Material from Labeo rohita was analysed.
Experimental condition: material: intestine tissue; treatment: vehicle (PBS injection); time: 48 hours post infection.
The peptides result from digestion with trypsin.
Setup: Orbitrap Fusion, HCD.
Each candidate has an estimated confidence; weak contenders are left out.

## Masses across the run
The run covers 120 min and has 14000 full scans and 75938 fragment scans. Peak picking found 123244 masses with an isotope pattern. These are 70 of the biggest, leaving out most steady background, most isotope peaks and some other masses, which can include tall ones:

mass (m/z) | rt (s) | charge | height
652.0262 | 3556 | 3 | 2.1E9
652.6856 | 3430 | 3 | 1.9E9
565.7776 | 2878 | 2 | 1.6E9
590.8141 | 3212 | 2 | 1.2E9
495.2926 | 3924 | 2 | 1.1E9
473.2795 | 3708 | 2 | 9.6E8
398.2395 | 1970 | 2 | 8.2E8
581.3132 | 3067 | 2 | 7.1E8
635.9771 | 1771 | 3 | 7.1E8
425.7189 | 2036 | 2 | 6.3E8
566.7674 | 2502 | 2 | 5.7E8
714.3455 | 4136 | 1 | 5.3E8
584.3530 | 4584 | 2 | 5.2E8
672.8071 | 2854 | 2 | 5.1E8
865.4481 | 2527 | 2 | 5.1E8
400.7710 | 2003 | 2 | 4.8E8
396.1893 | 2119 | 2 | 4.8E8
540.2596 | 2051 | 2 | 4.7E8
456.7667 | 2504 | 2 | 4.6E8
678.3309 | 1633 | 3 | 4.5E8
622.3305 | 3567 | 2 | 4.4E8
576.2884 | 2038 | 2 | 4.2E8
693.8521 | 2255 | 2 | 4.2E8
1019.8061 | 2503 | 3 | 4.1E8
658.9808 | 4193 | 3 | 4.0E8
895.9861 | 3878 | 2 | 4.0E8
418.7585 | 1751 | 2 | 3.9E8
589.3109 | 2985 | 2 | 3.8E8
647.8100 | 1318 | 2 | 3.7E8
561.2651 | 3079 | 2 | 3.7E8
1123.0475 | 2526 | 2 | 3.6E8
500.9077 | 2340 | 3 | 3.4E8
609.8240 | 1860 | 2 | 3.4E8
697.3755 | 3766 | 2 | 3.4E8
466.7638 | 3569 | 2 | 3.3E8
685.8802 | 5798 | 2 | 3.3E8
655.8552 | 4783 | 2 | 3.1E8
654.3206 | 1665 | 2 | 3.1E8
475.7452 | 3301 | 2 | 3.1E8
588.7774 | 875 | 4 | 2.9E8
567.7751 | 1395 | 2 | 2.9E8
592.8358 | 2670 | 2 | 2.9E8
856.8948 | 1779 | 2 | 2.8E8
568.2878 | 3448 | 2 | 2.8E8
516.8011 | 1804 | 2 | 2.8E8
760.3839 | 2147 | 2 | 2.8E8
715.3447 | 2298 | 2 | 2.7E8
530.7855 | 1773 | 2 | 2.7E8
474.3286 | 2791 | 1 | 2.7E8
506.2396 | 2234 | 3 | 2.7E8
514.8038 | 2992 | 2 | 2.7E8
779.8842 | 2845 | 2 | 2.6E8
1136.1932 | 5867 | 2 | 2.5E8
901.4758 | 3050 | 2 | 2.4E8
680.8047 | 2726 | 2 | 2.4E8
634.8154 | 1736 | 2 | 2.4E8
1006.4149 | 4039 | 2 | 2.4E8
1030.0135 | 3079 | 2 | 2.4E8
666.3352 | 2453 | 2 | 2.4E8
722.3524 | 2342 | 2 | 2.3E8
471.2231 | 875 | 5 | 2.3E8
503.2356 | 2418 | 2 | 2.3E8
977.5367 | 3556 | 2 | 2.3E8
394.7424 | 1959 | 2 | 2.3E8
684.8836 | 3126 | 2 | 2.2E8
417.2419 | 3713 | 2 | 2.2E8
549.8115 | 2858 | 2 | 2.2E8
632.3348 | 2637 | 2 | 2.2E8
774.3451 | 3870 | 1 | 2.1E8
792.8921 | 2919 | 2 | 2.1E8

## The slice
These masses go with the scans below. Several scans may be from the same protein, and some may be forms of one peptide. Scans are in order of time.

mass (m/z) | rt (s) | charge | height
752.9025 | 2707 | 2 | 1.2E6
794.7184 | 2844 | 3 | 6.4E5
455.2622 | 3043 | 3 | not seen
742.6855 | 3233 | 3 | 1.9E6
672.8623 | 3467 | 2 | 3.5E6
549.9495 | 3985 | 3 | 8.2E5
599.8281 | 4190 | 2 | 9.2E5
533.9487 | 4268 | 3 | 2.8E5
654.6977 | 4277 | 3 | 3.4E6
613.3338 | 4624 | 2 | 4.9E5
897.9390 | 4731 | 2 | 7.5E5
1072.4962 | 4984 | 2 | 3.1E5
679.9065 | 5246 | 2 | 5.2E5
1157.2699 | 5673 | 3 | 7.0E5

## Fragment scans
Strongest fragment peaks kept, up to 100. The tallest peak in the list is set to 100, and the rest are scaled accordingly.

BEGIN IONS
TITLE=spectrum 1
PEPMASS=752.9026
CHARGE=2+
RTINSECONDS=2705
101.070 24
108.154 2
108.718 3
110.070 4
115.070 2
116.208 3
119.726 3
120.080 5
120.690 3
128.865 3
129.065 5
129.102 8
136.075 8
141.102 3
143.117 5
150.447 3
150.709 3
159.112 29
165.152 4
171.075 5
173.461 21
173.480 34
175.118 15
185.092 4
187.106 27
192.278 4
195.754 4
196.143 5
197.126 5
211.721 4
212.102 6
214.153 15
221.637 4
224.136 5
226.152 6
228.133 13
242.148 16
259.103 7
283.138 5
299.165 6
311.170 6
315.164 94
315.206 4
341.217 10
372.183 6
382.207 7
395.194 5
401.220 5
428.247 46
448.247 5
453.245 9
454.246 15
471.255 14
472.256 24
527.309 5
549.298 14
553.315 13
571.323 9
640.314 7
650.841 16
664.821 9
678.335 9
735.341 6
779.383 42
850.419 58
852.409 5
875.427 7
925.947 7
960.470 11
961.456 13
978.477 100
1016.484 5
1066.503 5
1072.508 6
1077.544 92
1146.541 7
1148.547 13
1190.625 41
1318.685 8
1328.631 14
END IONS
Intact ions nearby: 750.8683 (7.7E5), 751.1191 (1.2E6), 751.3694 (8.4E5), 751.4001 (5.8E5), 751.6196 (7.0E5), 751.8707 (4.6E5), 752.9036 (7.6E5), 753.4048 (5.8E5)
Fragment annotation: 175.118 y1; 448.247 y4; 549.298 y5; 678.335 y6; 779.383 y7; 850.419 y8; 978.477 y9; 1077.544 y10; 1190.625 y11; 1318.685 y12; 187.106 b2; 315.164 b3; 428.247 b4; 527.309 b5; 960.470 y9-H2O; 961.456 y9-NH3; 650.841 y12-H2O 2+; 159.112 a2; 214.153 int QI-CO; 228.133 int VQ; 242.148 int QI; 341.217 int VQI; 101.070 imm. Q
Match: SVQIVQATETTATR
Estimated confidence: 0.99

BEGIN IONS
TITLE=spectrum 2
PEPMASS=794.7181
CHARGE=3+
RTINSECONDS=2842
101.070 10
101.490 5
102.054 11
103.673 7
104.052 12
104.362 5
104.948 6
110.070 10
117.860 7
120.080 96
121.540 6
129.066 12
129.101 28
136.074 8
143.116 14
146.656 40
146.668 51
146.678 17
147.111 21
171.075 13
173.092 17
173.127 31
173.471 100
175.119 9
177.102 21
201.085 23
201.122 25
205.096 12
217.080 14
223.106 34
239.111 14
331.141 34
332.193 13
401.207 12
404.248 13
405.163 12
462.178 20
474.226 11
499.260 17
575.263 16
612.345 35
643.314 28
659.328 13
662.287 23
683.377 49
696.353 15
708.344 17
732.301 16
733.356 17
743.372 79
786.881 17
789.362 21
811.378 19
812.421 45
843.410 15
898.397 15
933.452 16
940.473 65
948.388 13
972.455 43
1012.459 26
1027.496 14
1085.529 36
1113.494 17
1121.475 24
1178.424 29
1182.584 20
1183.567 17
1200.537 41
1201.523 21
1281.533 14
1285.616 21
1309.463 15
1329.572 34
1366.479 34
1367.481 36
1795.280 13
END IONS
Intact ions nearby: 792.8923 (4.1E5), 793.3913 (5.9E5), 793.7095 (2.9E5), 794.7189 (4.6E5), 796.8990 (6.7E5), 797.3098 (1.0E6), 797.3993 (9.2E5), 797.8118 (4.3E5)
Fragment annotation: 147.111 y1; 404.248 y3; 696.353 y5; 811.378 y6; 898.397 y7; 1012.459 y8; 1113.494 y9; 1200.537 y10; 1329.572 y11; 499.260 b4; 612.345 b5; 683.377 b6; 812.421 b7; 940.473 b8; 1182.584 b10; 129.101 y1-H2O; 933.452 y16-H2O 2+; 120.080 b2-NH3 2+; 177.102 b3-NH3 2+; 101.070 imm. Q; 102.054 imm. E; 136.074 imm. Y
Match: RVNEIAEQLESTNSDYEKEK
Estimated confidence: 0.99

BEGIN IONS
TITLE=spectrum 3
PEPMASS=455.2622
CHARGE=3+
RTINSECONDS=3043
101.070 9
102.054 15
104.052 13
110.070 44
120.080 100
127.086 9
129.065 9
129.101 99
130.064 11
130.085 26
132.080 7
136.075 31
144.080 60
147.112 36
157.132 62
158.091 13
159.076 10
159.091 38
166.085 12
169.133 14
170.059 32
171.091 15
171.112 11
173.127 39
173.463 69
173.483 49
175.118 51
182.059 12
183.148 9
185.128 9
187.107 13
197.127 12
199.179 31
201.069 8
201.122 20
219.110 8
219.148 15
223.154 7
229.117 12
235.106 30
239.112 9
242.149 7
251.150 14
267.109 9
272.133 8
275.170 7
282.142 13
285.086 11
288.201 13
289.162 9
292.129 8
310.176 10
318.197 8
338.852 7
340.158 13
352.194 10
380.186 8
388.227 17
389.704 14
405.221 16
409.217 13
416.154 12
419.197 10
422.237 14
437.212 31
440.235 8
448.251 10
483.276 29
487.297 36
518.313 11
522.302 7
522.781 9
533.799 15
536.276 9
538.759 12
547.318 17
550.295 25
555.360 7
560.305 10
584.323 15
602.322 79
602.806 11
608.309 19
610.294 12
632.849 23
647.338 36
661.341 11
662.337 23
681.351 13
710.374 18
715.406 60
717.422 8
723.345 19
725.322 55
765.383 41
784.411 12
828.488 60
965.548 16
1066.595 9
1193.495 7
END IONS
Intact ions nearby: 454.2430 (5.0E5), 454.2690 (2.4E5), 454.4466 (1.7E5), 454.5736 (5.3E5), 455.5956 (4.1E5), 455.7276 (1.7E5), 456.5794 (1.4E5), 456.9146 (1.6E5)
Fragment annotation: 175.118 y1; 289.162 y2; 388.227 y3; 487.297 y4; 602.322 y5; 715.406 y6; 828.488 y7; 965.548 y8; 483.276 y8 2+; 1066.595 y9; 533.799 y9 2+; 584.323 y10 2+; 632.849 y11 2+; 422.237 y11 3+; 197.127 b2; 536.276 b5; 158.091 y1-NH3; 272.133 y2-NH3; 169.133 a2; 340.158 int TTH; 352.194 int THL; 437.212 int PTTH; 550.295 int PTTHL; 110.070 imm. H
Match: VPTTHLIDVVNR
Estimated confidence: 0.99

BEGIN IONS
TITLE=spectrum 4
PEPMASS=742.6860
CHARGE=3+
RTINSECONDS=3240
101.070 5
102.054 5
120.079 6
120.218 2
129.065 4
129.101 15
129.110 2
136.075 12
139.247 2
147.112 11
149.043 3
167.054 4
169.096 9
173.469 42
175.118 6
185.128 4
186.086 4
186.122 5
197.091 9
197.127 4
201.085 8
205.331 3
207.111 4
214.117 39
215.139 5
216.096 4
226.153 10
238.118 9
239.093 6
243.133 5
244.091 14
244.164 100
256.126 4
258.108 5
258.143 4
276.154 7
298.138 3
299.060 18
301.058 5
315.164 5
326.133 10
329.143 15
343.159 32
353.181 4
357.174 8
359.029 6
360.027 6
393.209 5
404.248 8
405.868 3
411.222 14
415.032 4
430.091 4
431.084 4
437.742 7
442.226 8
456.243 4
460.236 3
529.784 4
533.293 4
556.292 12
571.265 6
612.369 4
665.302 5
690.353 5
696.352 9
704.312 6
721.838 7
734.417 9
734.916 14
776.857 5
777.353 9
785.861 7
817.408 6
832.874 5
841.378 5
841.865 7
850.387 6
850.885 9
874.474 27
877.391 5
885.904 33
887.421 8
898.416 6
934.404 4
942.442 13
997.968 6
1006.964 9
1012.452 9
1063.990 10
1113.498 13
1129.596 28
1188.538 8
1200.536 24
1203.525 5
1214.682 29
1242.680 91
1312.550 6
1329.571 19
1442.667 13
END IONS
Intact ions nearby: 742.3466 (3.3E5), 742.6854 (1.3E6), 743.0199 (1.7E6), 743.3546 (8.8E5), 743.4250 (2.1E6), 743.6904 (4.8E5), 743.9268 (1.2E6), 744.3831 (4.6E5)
Compared with scan 2, the neutral mass is about 156.10 Da lighter. Recurring here: scan 2's y1, y3, y5, y7, y8, y9, y10 and y11. Shifted by that mass: scan 2's b4 to 343.159 (b3 here), b5 to 456.243 (b4 here).
Fragment annotation: 147.112 y1; 276.154 y2; 404.248 y3; 533.293 y4; 696.352 y5; 898.416 y7; 1012.452 y8; 1113.498 y9; 1200.536 y10; 1329.571 y11; 665.302 y11 2+; 1442.667 y12; 721.838 y12 2+; 785.861 y13 2+; 850.387 y14 2+; 885.904 y15 2+; 942.442 y16 2+; 1006.964 y17 2+; 1063.990 y18 2+; 214.117 b2; 343.159 b3; 456.243 b4; 129.101 y1-H2O; 258.143 y2-H2O; 1312.550 y11-NH3; 776.857 y13-H2O 2+; 777.353 y13-NH3 2+; 841.378 y14-H2O 2+; 841.865 y14-NH3 2+; 877.391 y15-NH3 2+; 997.968 y17-H2O 2+; 197.091 b2-NH3; 326.133 b3-NH3; 186.122 a2; 315.164 a3; 329.143 int AEQ; 357.174 int NEI; 442.226 int IAEQ; 101.070 imm. Q; 102.054 imm. E; 136.075 imm. Y; 850.885 y14 2+ isotope
Match: VNEIAEQLESTNSDYEKEK
Estimated confidence: 0.99

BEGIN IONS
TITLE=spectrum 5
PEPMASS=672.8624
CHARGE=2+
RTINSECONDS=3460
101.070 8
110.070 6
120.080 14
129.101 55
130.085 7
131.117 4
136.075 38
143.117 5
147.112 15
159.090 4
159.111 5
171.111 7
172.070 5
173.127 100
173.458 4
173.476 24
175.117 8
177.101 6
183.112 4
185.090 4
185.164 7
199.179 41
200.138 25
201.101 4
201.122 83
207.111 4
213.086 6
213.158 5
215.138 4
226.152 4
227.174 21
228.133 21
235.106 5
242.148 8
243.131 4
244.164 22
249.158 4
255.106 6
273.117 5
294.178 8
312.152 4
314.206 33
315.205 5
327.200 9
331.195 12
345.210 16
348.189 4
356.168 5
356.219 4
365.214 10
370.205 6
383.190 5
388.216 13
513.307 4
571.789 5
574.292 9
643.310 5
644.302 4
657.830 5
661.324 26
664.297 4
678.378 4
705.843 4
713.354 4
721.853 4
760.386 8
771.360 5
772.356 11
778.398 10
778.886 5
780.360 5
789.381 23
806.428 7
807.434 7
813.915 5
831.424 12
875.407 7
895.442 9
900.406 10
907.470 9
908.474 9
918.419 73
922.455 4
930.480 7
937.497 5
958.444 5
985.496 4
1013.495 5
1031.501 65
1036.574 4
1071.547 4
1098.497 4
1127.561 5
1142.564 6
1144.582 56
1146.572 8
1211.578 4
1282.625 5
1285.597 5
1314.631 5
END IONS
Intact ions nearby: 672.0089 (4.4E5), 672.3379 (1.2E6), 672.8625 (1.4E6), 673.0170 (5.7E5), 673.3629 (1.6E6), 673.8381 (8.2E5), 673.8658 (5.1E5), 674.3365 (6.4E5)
Fragment annotation: 147.112 y1; 244.164 y2; 331.195 y3; 388.216 y4; 574.292 y5; 661.324 y6; 789.381 y7; 918.419 y8; 1031.501 y9; 1144.582 y10; 201.122 b2; 314.206 b3; 129.101 y1-H2O; 130.085 y1-NH3; 226.152 y2-H2O; 370.205 y4-H2O; 643.310 y6-H2O; 644.302 y6-NH3; 772.356 y7-NH3; 900.406 y8-H2O; 1013.495 y9-H2O; 1127.561 y10-NH3; 183.112 b2-H2O; 173.127 a2; 185.090 int SP; 185.164 int VI-CO; 199.179 int II-CO; 213.158 int VI; 215.138 int IE-CO; 227.174 int II; 243.131 int IE; 101.070 imm. Q; 159.090 imm. W
Match: TVIIEQSWGSPK
Estimated confidence: 0.99
Probably co-isolated: GNTYTGAALEFAK (2+, m/z 671.84): 172.070 b2; 273.117 b3; 365.214 y3; 678.378 y6; 806.428 y8

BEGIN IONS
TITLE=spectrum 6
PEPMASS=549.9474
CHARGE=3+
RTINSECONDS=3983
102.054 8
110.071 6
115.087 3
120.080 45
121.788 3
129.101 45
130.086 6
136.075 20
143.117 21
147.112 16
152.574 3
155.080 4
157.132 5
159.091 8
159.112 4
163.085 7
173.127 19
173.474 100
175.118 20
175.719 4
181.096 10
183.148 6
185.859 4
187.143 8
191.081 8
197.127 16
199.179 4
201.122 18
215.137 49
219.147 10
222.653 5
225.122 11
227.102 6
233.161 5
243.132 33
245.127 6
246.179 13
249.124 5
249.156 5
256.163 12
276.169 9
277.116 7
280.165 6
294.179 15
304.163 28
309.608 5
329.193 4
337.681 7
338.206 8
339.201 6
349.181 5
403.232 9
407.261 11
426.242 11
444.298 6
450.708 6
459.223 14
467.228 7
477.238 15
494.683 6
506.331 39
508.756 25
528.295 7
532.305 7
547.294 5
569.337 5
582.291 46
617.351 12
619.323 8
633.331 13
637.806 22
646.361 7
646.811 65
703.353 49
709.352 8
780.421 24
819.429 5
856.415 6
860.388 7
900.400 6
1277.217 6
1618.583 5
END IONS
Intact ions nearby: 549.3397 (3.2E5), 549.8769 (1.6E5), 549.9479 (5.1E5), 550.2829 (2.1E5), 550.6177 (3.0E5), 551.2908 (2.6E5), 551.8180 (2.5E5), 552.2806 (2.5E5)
Fragment annotation: 175.118 y1; 444.298 y3; 222.653 y3 2+; 280.165 y4 2+; 337.681 y5 2+; 459.223 y7 2+; 508.756 y8 2+; 582.291 y9 2+; 646.811 y10 2+; 703.353 y11 2+; 243.132 b2; 450.708 y7-NH3 2+; 637.806 y10-H2O 2+; 225.122 b2-H2O; 338.206 b3-H2O; 102.054 a1; 215.137 a2; 120.080 imm. F
Match: ELIEFVQDDDRLR
Estimated confidence: 0.99

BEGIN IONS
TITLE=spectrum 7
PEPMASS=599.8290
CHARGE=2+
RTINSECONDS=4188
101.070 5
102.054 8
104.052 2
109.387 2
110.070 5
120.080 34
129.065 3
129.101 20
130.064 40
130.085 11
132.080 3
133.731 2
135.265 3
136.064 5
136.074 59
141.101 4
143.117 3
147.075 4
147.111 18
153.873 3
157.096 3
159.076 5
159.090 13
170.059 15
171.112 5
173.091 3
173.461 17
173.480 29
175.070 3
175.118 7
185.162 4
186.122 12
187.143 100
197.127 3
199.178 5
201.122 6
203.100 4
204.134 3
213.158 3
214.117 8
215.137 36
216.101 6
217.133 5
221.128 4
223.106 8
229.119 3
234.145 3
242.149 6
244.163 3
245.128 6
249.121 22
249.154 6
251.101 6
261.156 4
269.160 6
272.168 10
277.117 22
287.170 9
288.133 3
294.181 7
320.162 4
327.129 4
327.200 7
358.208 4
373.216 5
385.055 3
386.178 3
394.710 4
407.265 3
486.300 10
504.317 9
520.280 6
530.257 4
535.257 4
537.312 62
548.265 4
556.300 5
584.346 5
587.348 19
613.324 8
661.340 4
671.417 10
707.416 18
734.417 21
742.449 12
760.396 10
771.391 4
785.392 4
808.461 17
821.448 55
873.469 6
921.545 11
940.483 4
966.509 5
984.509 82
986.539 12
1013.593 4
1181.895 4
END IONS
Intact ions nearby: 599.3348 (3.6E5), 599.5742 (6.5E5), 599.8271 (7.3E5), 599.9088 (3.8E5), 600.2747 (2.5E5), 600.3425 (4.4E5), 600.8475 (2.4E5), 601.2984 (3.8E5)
Fragment annotation: 175.118 y1; 272.168 y2; 373.216 y3; 486.300 y4; 587.348 y5; 294.181 y5 2+; 734.417 y6; 821.448 y7; 984.509 y8; 215.137 b2; 966.509 y8-H2O; 197.127 b2-H2O; 187.143 a2; 221.128 int FT-CO; 223.106 int YS-CO; 249.121 int FT; 251.101 int YS; 120.080 imm. F; 136.074 imm. Y
Match: TLYSFTLTPR
Estimated confidence: 0.99

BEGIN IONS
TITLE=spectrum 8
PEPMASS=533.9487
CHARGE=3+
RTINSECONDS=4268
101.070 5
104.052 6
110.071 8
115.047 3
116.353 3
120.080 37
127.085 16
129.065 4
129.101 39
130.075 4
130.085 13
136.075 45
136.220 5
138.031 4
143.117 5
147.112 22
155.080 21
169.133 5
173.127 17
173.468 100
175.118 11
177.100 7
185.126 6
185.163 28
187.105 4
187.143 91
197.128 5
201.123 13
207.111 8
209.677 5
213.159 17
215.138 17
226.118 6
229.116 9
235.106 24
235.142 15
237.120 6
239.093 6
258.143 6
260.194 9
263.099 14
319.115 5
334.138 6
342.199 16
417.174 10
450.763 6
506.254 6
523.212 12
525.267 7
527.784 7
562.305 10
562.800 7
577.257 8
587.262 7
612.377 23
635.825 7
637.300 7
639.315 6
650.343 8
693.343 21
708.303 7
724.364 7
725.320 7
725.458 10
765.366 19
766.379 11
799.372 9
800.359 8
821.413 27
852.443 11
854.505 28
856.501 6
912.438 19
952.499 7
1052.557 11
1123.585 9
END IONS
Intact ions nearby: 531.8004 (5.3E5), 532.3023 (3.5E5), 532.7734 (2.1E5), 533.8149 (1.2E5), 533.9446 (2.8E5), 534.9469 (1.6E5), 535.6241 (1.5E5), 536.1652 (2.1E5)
Fragment annotation: 147.112 y1; 260.194 y2; 852.443 y7; 1052.557 y9; 1123.585 y10; 562.305 y10 2+; 635.825 y11 2+; 693.343 y12 2+; 215.138 b2; 129.101 y1-H2O; 130.085 y1-NH3; 197.128 b2-H2O; 187.143 a2; 334.138 int DFA; 120.080 imm. F
Match: TLDFATVDKDSFLK
Estimated confidence: 0.99

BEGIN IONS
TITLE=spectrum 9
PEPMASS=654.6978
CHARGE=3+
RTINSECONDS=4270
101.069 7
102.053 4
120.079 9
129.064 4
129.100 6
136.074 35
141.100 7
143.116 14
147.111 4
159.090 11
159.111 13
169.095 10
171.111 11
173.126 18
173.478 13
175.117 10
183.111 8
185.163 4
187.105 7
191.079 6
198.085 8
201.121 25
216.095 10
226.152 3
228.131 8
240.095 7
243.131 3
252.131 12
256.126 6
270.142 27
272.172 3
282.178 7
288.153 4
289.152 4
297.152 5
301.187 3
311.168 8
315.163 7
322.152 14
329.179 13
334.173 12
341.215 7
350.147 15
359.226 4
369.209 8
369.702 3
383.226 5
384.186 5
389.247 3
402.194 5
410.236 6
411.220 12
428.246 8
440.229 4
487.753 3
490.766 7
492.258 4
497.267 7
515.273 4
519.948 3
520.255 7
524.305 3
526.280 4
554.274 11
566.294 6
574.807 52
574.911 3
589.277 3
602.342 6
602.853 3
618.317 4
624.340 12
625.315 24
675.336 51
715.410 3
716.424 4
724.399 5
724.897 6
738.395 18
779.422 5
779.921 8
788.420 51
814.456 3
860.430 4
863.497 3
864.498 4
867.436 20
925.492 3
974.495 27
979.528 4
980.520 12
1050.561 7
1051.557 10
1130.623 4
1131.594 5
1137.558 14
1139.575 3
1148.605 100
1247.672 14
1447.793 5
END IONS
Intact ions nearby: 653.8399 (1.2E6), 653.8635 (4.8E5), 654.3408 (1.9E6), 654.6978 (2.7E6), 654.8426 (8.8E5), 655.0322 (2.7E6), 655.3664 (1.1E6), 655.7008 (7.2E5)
Fragment annotation: 175.117 y1; 440.229 y3; 554.274 y4; 625.315 y5; 738.395 y6; 369.702 y6 2+; 867.436 y7; 980.520 y8; 490.766 y8 2+; 1051.557 y9; 526.280 y9 2+; 1148.605 y10; 574.807 y10 2+; 1247.672 y11; 624.340 y11 2+; 1447.793 y13; 724.399 y13 2+; 788.420 y14 2+; 201.121 b2; 288.153 b3; 515.273 b5; 814.456 b8; 1131.594 y10-NH3; 566.294 y10-NH3 2+; 779.422 y14-H2O 2+; 779.921 y14-NH3 2+; 183.111 b2-H2O; 270.142 b3-H2O; 369.209 b4-H2O; 497.267 b5-H2O; 173.126 a2; 141.100 int PA-CO; 159.111 int SV-CO; 169.095 int PA; 187.105 int SV; 198.085 int QS-H2O; 216.095 int QS; 228.131 int VQ; 243.131 int LE; 282.178 int PAL; 297.152 int SVQ-H2O; 311.168 int QSI-H2O; 315.163 int SVQ; 329.179 int QSI; 402.194 int SSVQ; 411.220 int PALE; 428.246 int VQSI; 524.305 int PALEI; 101.069 imm. Q; 102.053 imm. E; 724.897 y13 2+ isotope
Match: ISSVQSIVPALEIANQHR
Estimated confidence: 0.99
Probably co-isolated: AVYWLGNDTLR (2+, m/z 654.34): 171.111 b2; 334.173 b3; 389.247 y3; 520.255 b4; 618.317 y5; 675.336 y6; 974.495 y8; 1137.558 y9

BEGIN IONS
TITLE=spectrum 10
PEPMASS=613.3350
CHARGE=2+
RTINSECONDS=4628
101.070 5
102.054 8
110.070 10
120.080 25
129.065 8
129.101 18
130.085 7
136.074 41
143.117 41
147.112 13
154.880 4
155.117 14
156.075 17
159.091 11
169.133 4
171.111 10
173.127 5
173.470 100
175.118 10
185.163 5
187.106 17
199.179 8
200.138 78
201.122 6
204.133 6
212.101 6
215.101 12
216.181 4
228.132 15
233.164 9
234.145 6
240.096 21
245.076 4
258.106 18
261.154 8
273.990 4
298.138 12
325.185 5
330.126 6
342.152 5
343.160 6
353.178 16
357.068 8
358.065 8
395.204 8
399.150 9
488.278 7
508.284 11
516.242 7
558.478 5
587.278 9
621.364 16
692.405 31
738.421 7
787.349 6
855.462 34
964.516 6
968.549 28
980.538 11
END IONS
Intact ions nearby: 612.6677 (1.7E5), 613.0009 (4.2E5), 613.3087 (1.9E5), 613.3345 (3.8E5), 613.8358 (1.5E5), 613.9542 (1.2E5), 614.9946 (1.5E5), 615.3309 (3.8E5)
Fragment annotation: 175.118 y1; 395.204 y3; 508.284 y4; 621.364 y5; 692.405 y6; 855.462 y7; 968.549 y8; 258.106 b2; 240.096 b2-H2O; 353.178 b3-H2O; 516.242 b4-H2O; 587.278 b5-H2O; 102.054 a1; 101.070 imm. Q; 136.074 imm. Y
Match: EQLYALLYGR
Estimated confidence: 0.99

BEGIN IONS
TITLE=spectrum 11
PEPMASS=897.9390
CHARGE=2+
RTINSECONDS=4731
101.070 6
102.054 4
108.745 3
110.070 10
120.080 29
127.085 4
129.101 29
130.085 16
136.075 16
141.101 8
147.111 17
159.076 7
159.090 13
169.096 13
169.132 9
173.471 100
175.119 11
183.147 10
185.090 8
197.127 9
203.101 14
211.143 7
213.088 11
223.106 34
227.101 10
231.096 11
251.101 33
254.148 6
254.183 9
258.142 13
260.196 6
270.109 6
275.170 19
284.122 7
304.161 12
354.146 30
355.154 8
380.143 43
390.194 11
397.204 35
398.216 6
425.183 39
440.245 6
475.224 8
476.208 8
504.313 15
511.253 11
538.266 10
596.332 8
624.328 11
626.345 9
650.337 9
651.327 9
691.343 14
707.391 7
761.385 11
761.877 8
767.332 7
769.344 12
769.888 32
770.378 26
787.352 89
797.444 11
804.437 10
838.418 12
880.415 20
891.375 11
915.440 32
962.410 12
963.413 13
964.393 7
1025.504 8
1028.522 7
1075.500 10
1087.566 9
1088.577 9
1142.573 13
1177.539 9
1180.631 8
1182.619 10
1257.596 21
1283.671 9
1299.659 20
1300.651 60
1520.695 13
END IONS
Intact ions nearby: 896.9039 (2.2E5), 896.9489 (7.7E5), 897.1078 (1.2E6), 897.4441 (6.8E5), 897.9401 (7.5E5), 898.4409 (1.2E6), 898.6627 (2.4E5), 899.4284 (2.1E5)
Fragment annotation: 147.111 y1; 275.170 y2; 390.194 y3; 787.352 y7; 915.440 y8; 1028.522 y9; 1142.573 y10; 1257.596 y11; 769.888 y14 2+; 354.146 b3; 425.183 b4; 538.266 b5; 767.332 b7; 880.415 b8; 1520.695 b14; 129.101 y1-H2O; 130.085 y1-NH3; 258.142 y2-NH3; 769.344 y7-H2O; 397.204 int PALD; 624.328 int PALDNI; 101.070 imm. Q
Match: C[Pyro-carbamidomethyl]IPALDNIKPANDDQK
Estimated confidence: 0.75
Not ruled out: anything else (0.25)

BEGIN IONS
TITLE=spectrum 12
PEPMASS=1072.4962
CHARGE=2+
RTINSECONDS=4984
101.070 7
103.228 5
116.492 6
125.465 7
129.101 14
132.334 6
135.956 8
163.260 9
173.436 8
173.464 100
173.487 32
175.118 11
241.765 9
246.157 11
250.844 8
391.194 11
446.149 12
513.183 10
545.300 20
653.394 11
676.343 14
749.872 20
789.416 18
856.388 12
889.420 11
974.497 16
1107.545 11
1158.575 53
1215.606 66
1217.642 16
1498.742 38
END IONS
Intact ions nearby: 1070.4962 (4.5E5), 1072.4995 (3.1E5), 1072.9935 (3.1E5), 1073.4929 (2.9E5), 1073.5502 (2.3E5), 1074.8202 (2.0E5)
Fragment annotation: 175.118 y1; 246.157 y2; 545.300 y5; 676.343 y6; 789.416 y7; 974.497 y9; 1158.575 y11; 1215.606 y12; 1498.742 y14; 749.872 y14 2+; 856.388 y16-NH3 2+; 513.183 b5-H2O; 446.149 int TNDD; 101.070 imm. Q
Match: EATNDDPWGPSGQLMGEIAR
Estimated confidence: 0.90

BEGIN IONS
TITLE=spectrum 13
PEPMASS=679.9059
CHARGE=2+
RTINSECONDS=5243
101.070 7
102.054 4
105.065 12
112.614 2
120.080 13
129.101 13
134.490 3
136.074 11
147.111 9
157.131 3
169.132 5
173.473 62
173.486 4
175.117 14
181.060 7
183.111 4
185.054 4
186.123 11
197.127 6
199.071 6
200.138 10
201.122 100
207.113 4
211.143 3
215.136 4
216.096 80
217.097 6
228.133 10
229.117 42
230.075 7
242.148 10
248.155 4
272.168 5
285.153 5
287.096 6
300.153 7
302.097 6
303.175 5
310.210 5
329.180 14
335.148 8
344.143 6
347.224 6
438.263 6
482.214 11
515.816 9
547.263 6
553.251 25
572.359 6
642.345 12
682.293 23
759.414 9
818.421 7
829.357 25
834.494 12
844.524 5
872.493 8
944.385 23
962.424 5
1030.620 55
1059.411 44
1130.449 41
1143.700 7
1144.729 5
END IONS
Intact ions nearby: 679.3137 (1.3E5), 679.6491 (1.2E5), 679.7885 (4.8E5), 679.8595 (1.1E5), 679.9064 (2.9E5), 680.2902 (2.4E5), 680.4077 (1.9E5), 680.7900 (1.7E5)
Fragment annotation: 147.111 y1; 347.224 y3; 834.494 y7; 1030.620 y9; 515.816 y9 2+; 1143.700 y10; 572.359 y10 2+; 216.096 b2; 329.180 b3; 129.101 y1-H2O; 199.071 b2-NH3; 310.210 int LPV; 101.070 imm. Q; 120.080 imm. F
Match: SQLPVLQFVSIK
Estimated confidence: 0.60
Not ruled out: anything else (0.40)
Probably co-isolated: DLDAAILVGSMPR (2+, m/z 679.36): 175.117 y1; 229.117 b2; 272.168 y2; 344.143 b3; 547.263 y5; 759.414 y7; 872.493 y8

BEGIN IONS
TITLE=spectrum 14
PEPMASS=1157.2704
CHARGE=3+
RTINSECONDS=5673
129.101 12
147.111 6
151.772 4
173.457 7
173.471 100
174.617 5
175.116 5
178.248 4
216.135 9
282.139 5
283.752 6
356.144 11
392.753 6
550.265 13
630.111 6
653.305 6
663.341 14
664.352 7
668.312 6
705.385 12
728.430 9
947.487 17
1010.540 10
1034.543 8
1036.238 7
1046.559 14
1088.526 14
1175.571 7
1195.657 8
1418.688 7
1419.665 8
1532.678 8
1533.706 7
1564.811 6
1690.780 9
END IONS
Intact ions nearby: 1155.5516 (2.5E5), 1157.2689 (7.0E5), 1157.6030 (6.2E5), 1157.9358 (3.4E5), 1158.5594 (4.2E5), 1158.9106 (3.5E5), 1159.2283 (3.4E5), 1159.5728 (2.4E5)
Fragment annotation: 147.111 y1; 550.265 y5; 663.341 y6; 947.487 y9; 1046.559 y10; 1418.688 y14; 1690.780 y17; 1195.657 b11; 129.101 y1-H2O; 356.144 int PEE
Match: LSKPVTTPEEIAQVATISANGDAEVGNIISNAMK as its M+1 isotope
Estimated confidence: 0.55
Not ruled out: LSKPVTTPEEIAQVATISAN[Deamidated]GDAEVGNIISNAMK (0.05); anything else (0.40)
The 1 Da shift has two readings: isotope or deamidation.

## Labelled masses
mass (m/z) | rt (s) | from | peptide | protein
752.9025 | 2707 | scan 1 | SVQIVQATETTATR | Clathrin interactor 1-like protein (A0A498LHC0)
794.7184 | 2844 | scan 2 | RVNEIAEQLESTNSDYEKEK | 60 kDa heat shock protein, mitochondrial (A0A498NBD6)
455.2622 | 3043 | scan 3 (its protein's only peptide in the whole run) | VPTTHLIDVVNR | L-serine ammonia-lyase (A0ABQ8MR12) (rests on one peptide)
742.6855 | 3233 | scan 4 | VNEIAEQLESTNSDYEKEK | 60 kDa heat shock protein, mitochondrial (A0A498NBD6)
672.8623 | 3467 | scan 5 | TVIIEQSWGSPK | 60 kDa heat shock protein, mitochondrial (A0A498NBD6)
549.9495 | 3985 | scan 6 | ELIEFVQDDDRLR | Clathrin interactor 1-like protein (A0A498LHC0)
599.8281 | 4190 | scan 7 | TLYSFTLTPR | arylamine N-acetyltransferase (A0ABQ8MJ31)
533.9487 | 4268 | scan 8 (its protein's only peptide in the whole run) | TLDFATVDKDSFLK | UDP-glucuronosyltransferase 2A2 (A0ABQ8N0Y1) (rests on one peptide)
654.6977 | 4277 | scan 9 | ISSVQSIVPALEIANQHR | 60 kDa heat shock protein, mitochondrial (A0A498NBD6)
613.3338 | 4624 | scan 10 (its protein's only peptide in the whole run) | EQLYALLYGR | SUN domain-containing 1-like protein (A0A498NTM2) (rests on one peptide)
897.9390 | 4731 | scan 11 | C[Pyro-carbamidomethyl]IPALDNIKPANDDQK (uncertain) | 60 kDa heat shock protein, mitochondrial (A0A498NBD6), if the peptide is right
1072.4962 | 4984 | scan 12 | EATNDDPWGPSGQLMGEIAR | Clathrin interactor 1-like protein (A0A498LHC0)
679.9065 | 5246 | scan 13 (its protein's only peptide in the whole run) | SQLPVLQFVSIK (uncertain) | ADP-ribose pyrophosphatase, mitochondrial (A0ABQ8MU70), if the peptide is right (rests on one peptide)
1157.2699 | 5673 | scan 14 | LSKPVTTPEEIAQVATISANGDAEVGNIISNAMK as its M+1 isotope (uncertain) | 60 kDa heat shock protein, mitochondrial (A0A498NBD6), if the peptide is right

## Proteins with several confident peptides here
- Scans 1, 6 and 12: 3 peptides of Clathrin interactor 1-like protein (ROHU_035464, A0A498LHC0). These scans cover residues 30-49, 144-156 and 275-288 of its 641 residues.
- Scans 2, 4, 5 and 9: 4 peptides of 60 kDa heat shock protein, mitochondrial (ROHU_036293, A0A498NBD6). These scans cover residues 61-72, 251-268 and 370-389 of its 575 residues. Scans 11 and 14 may belong here too.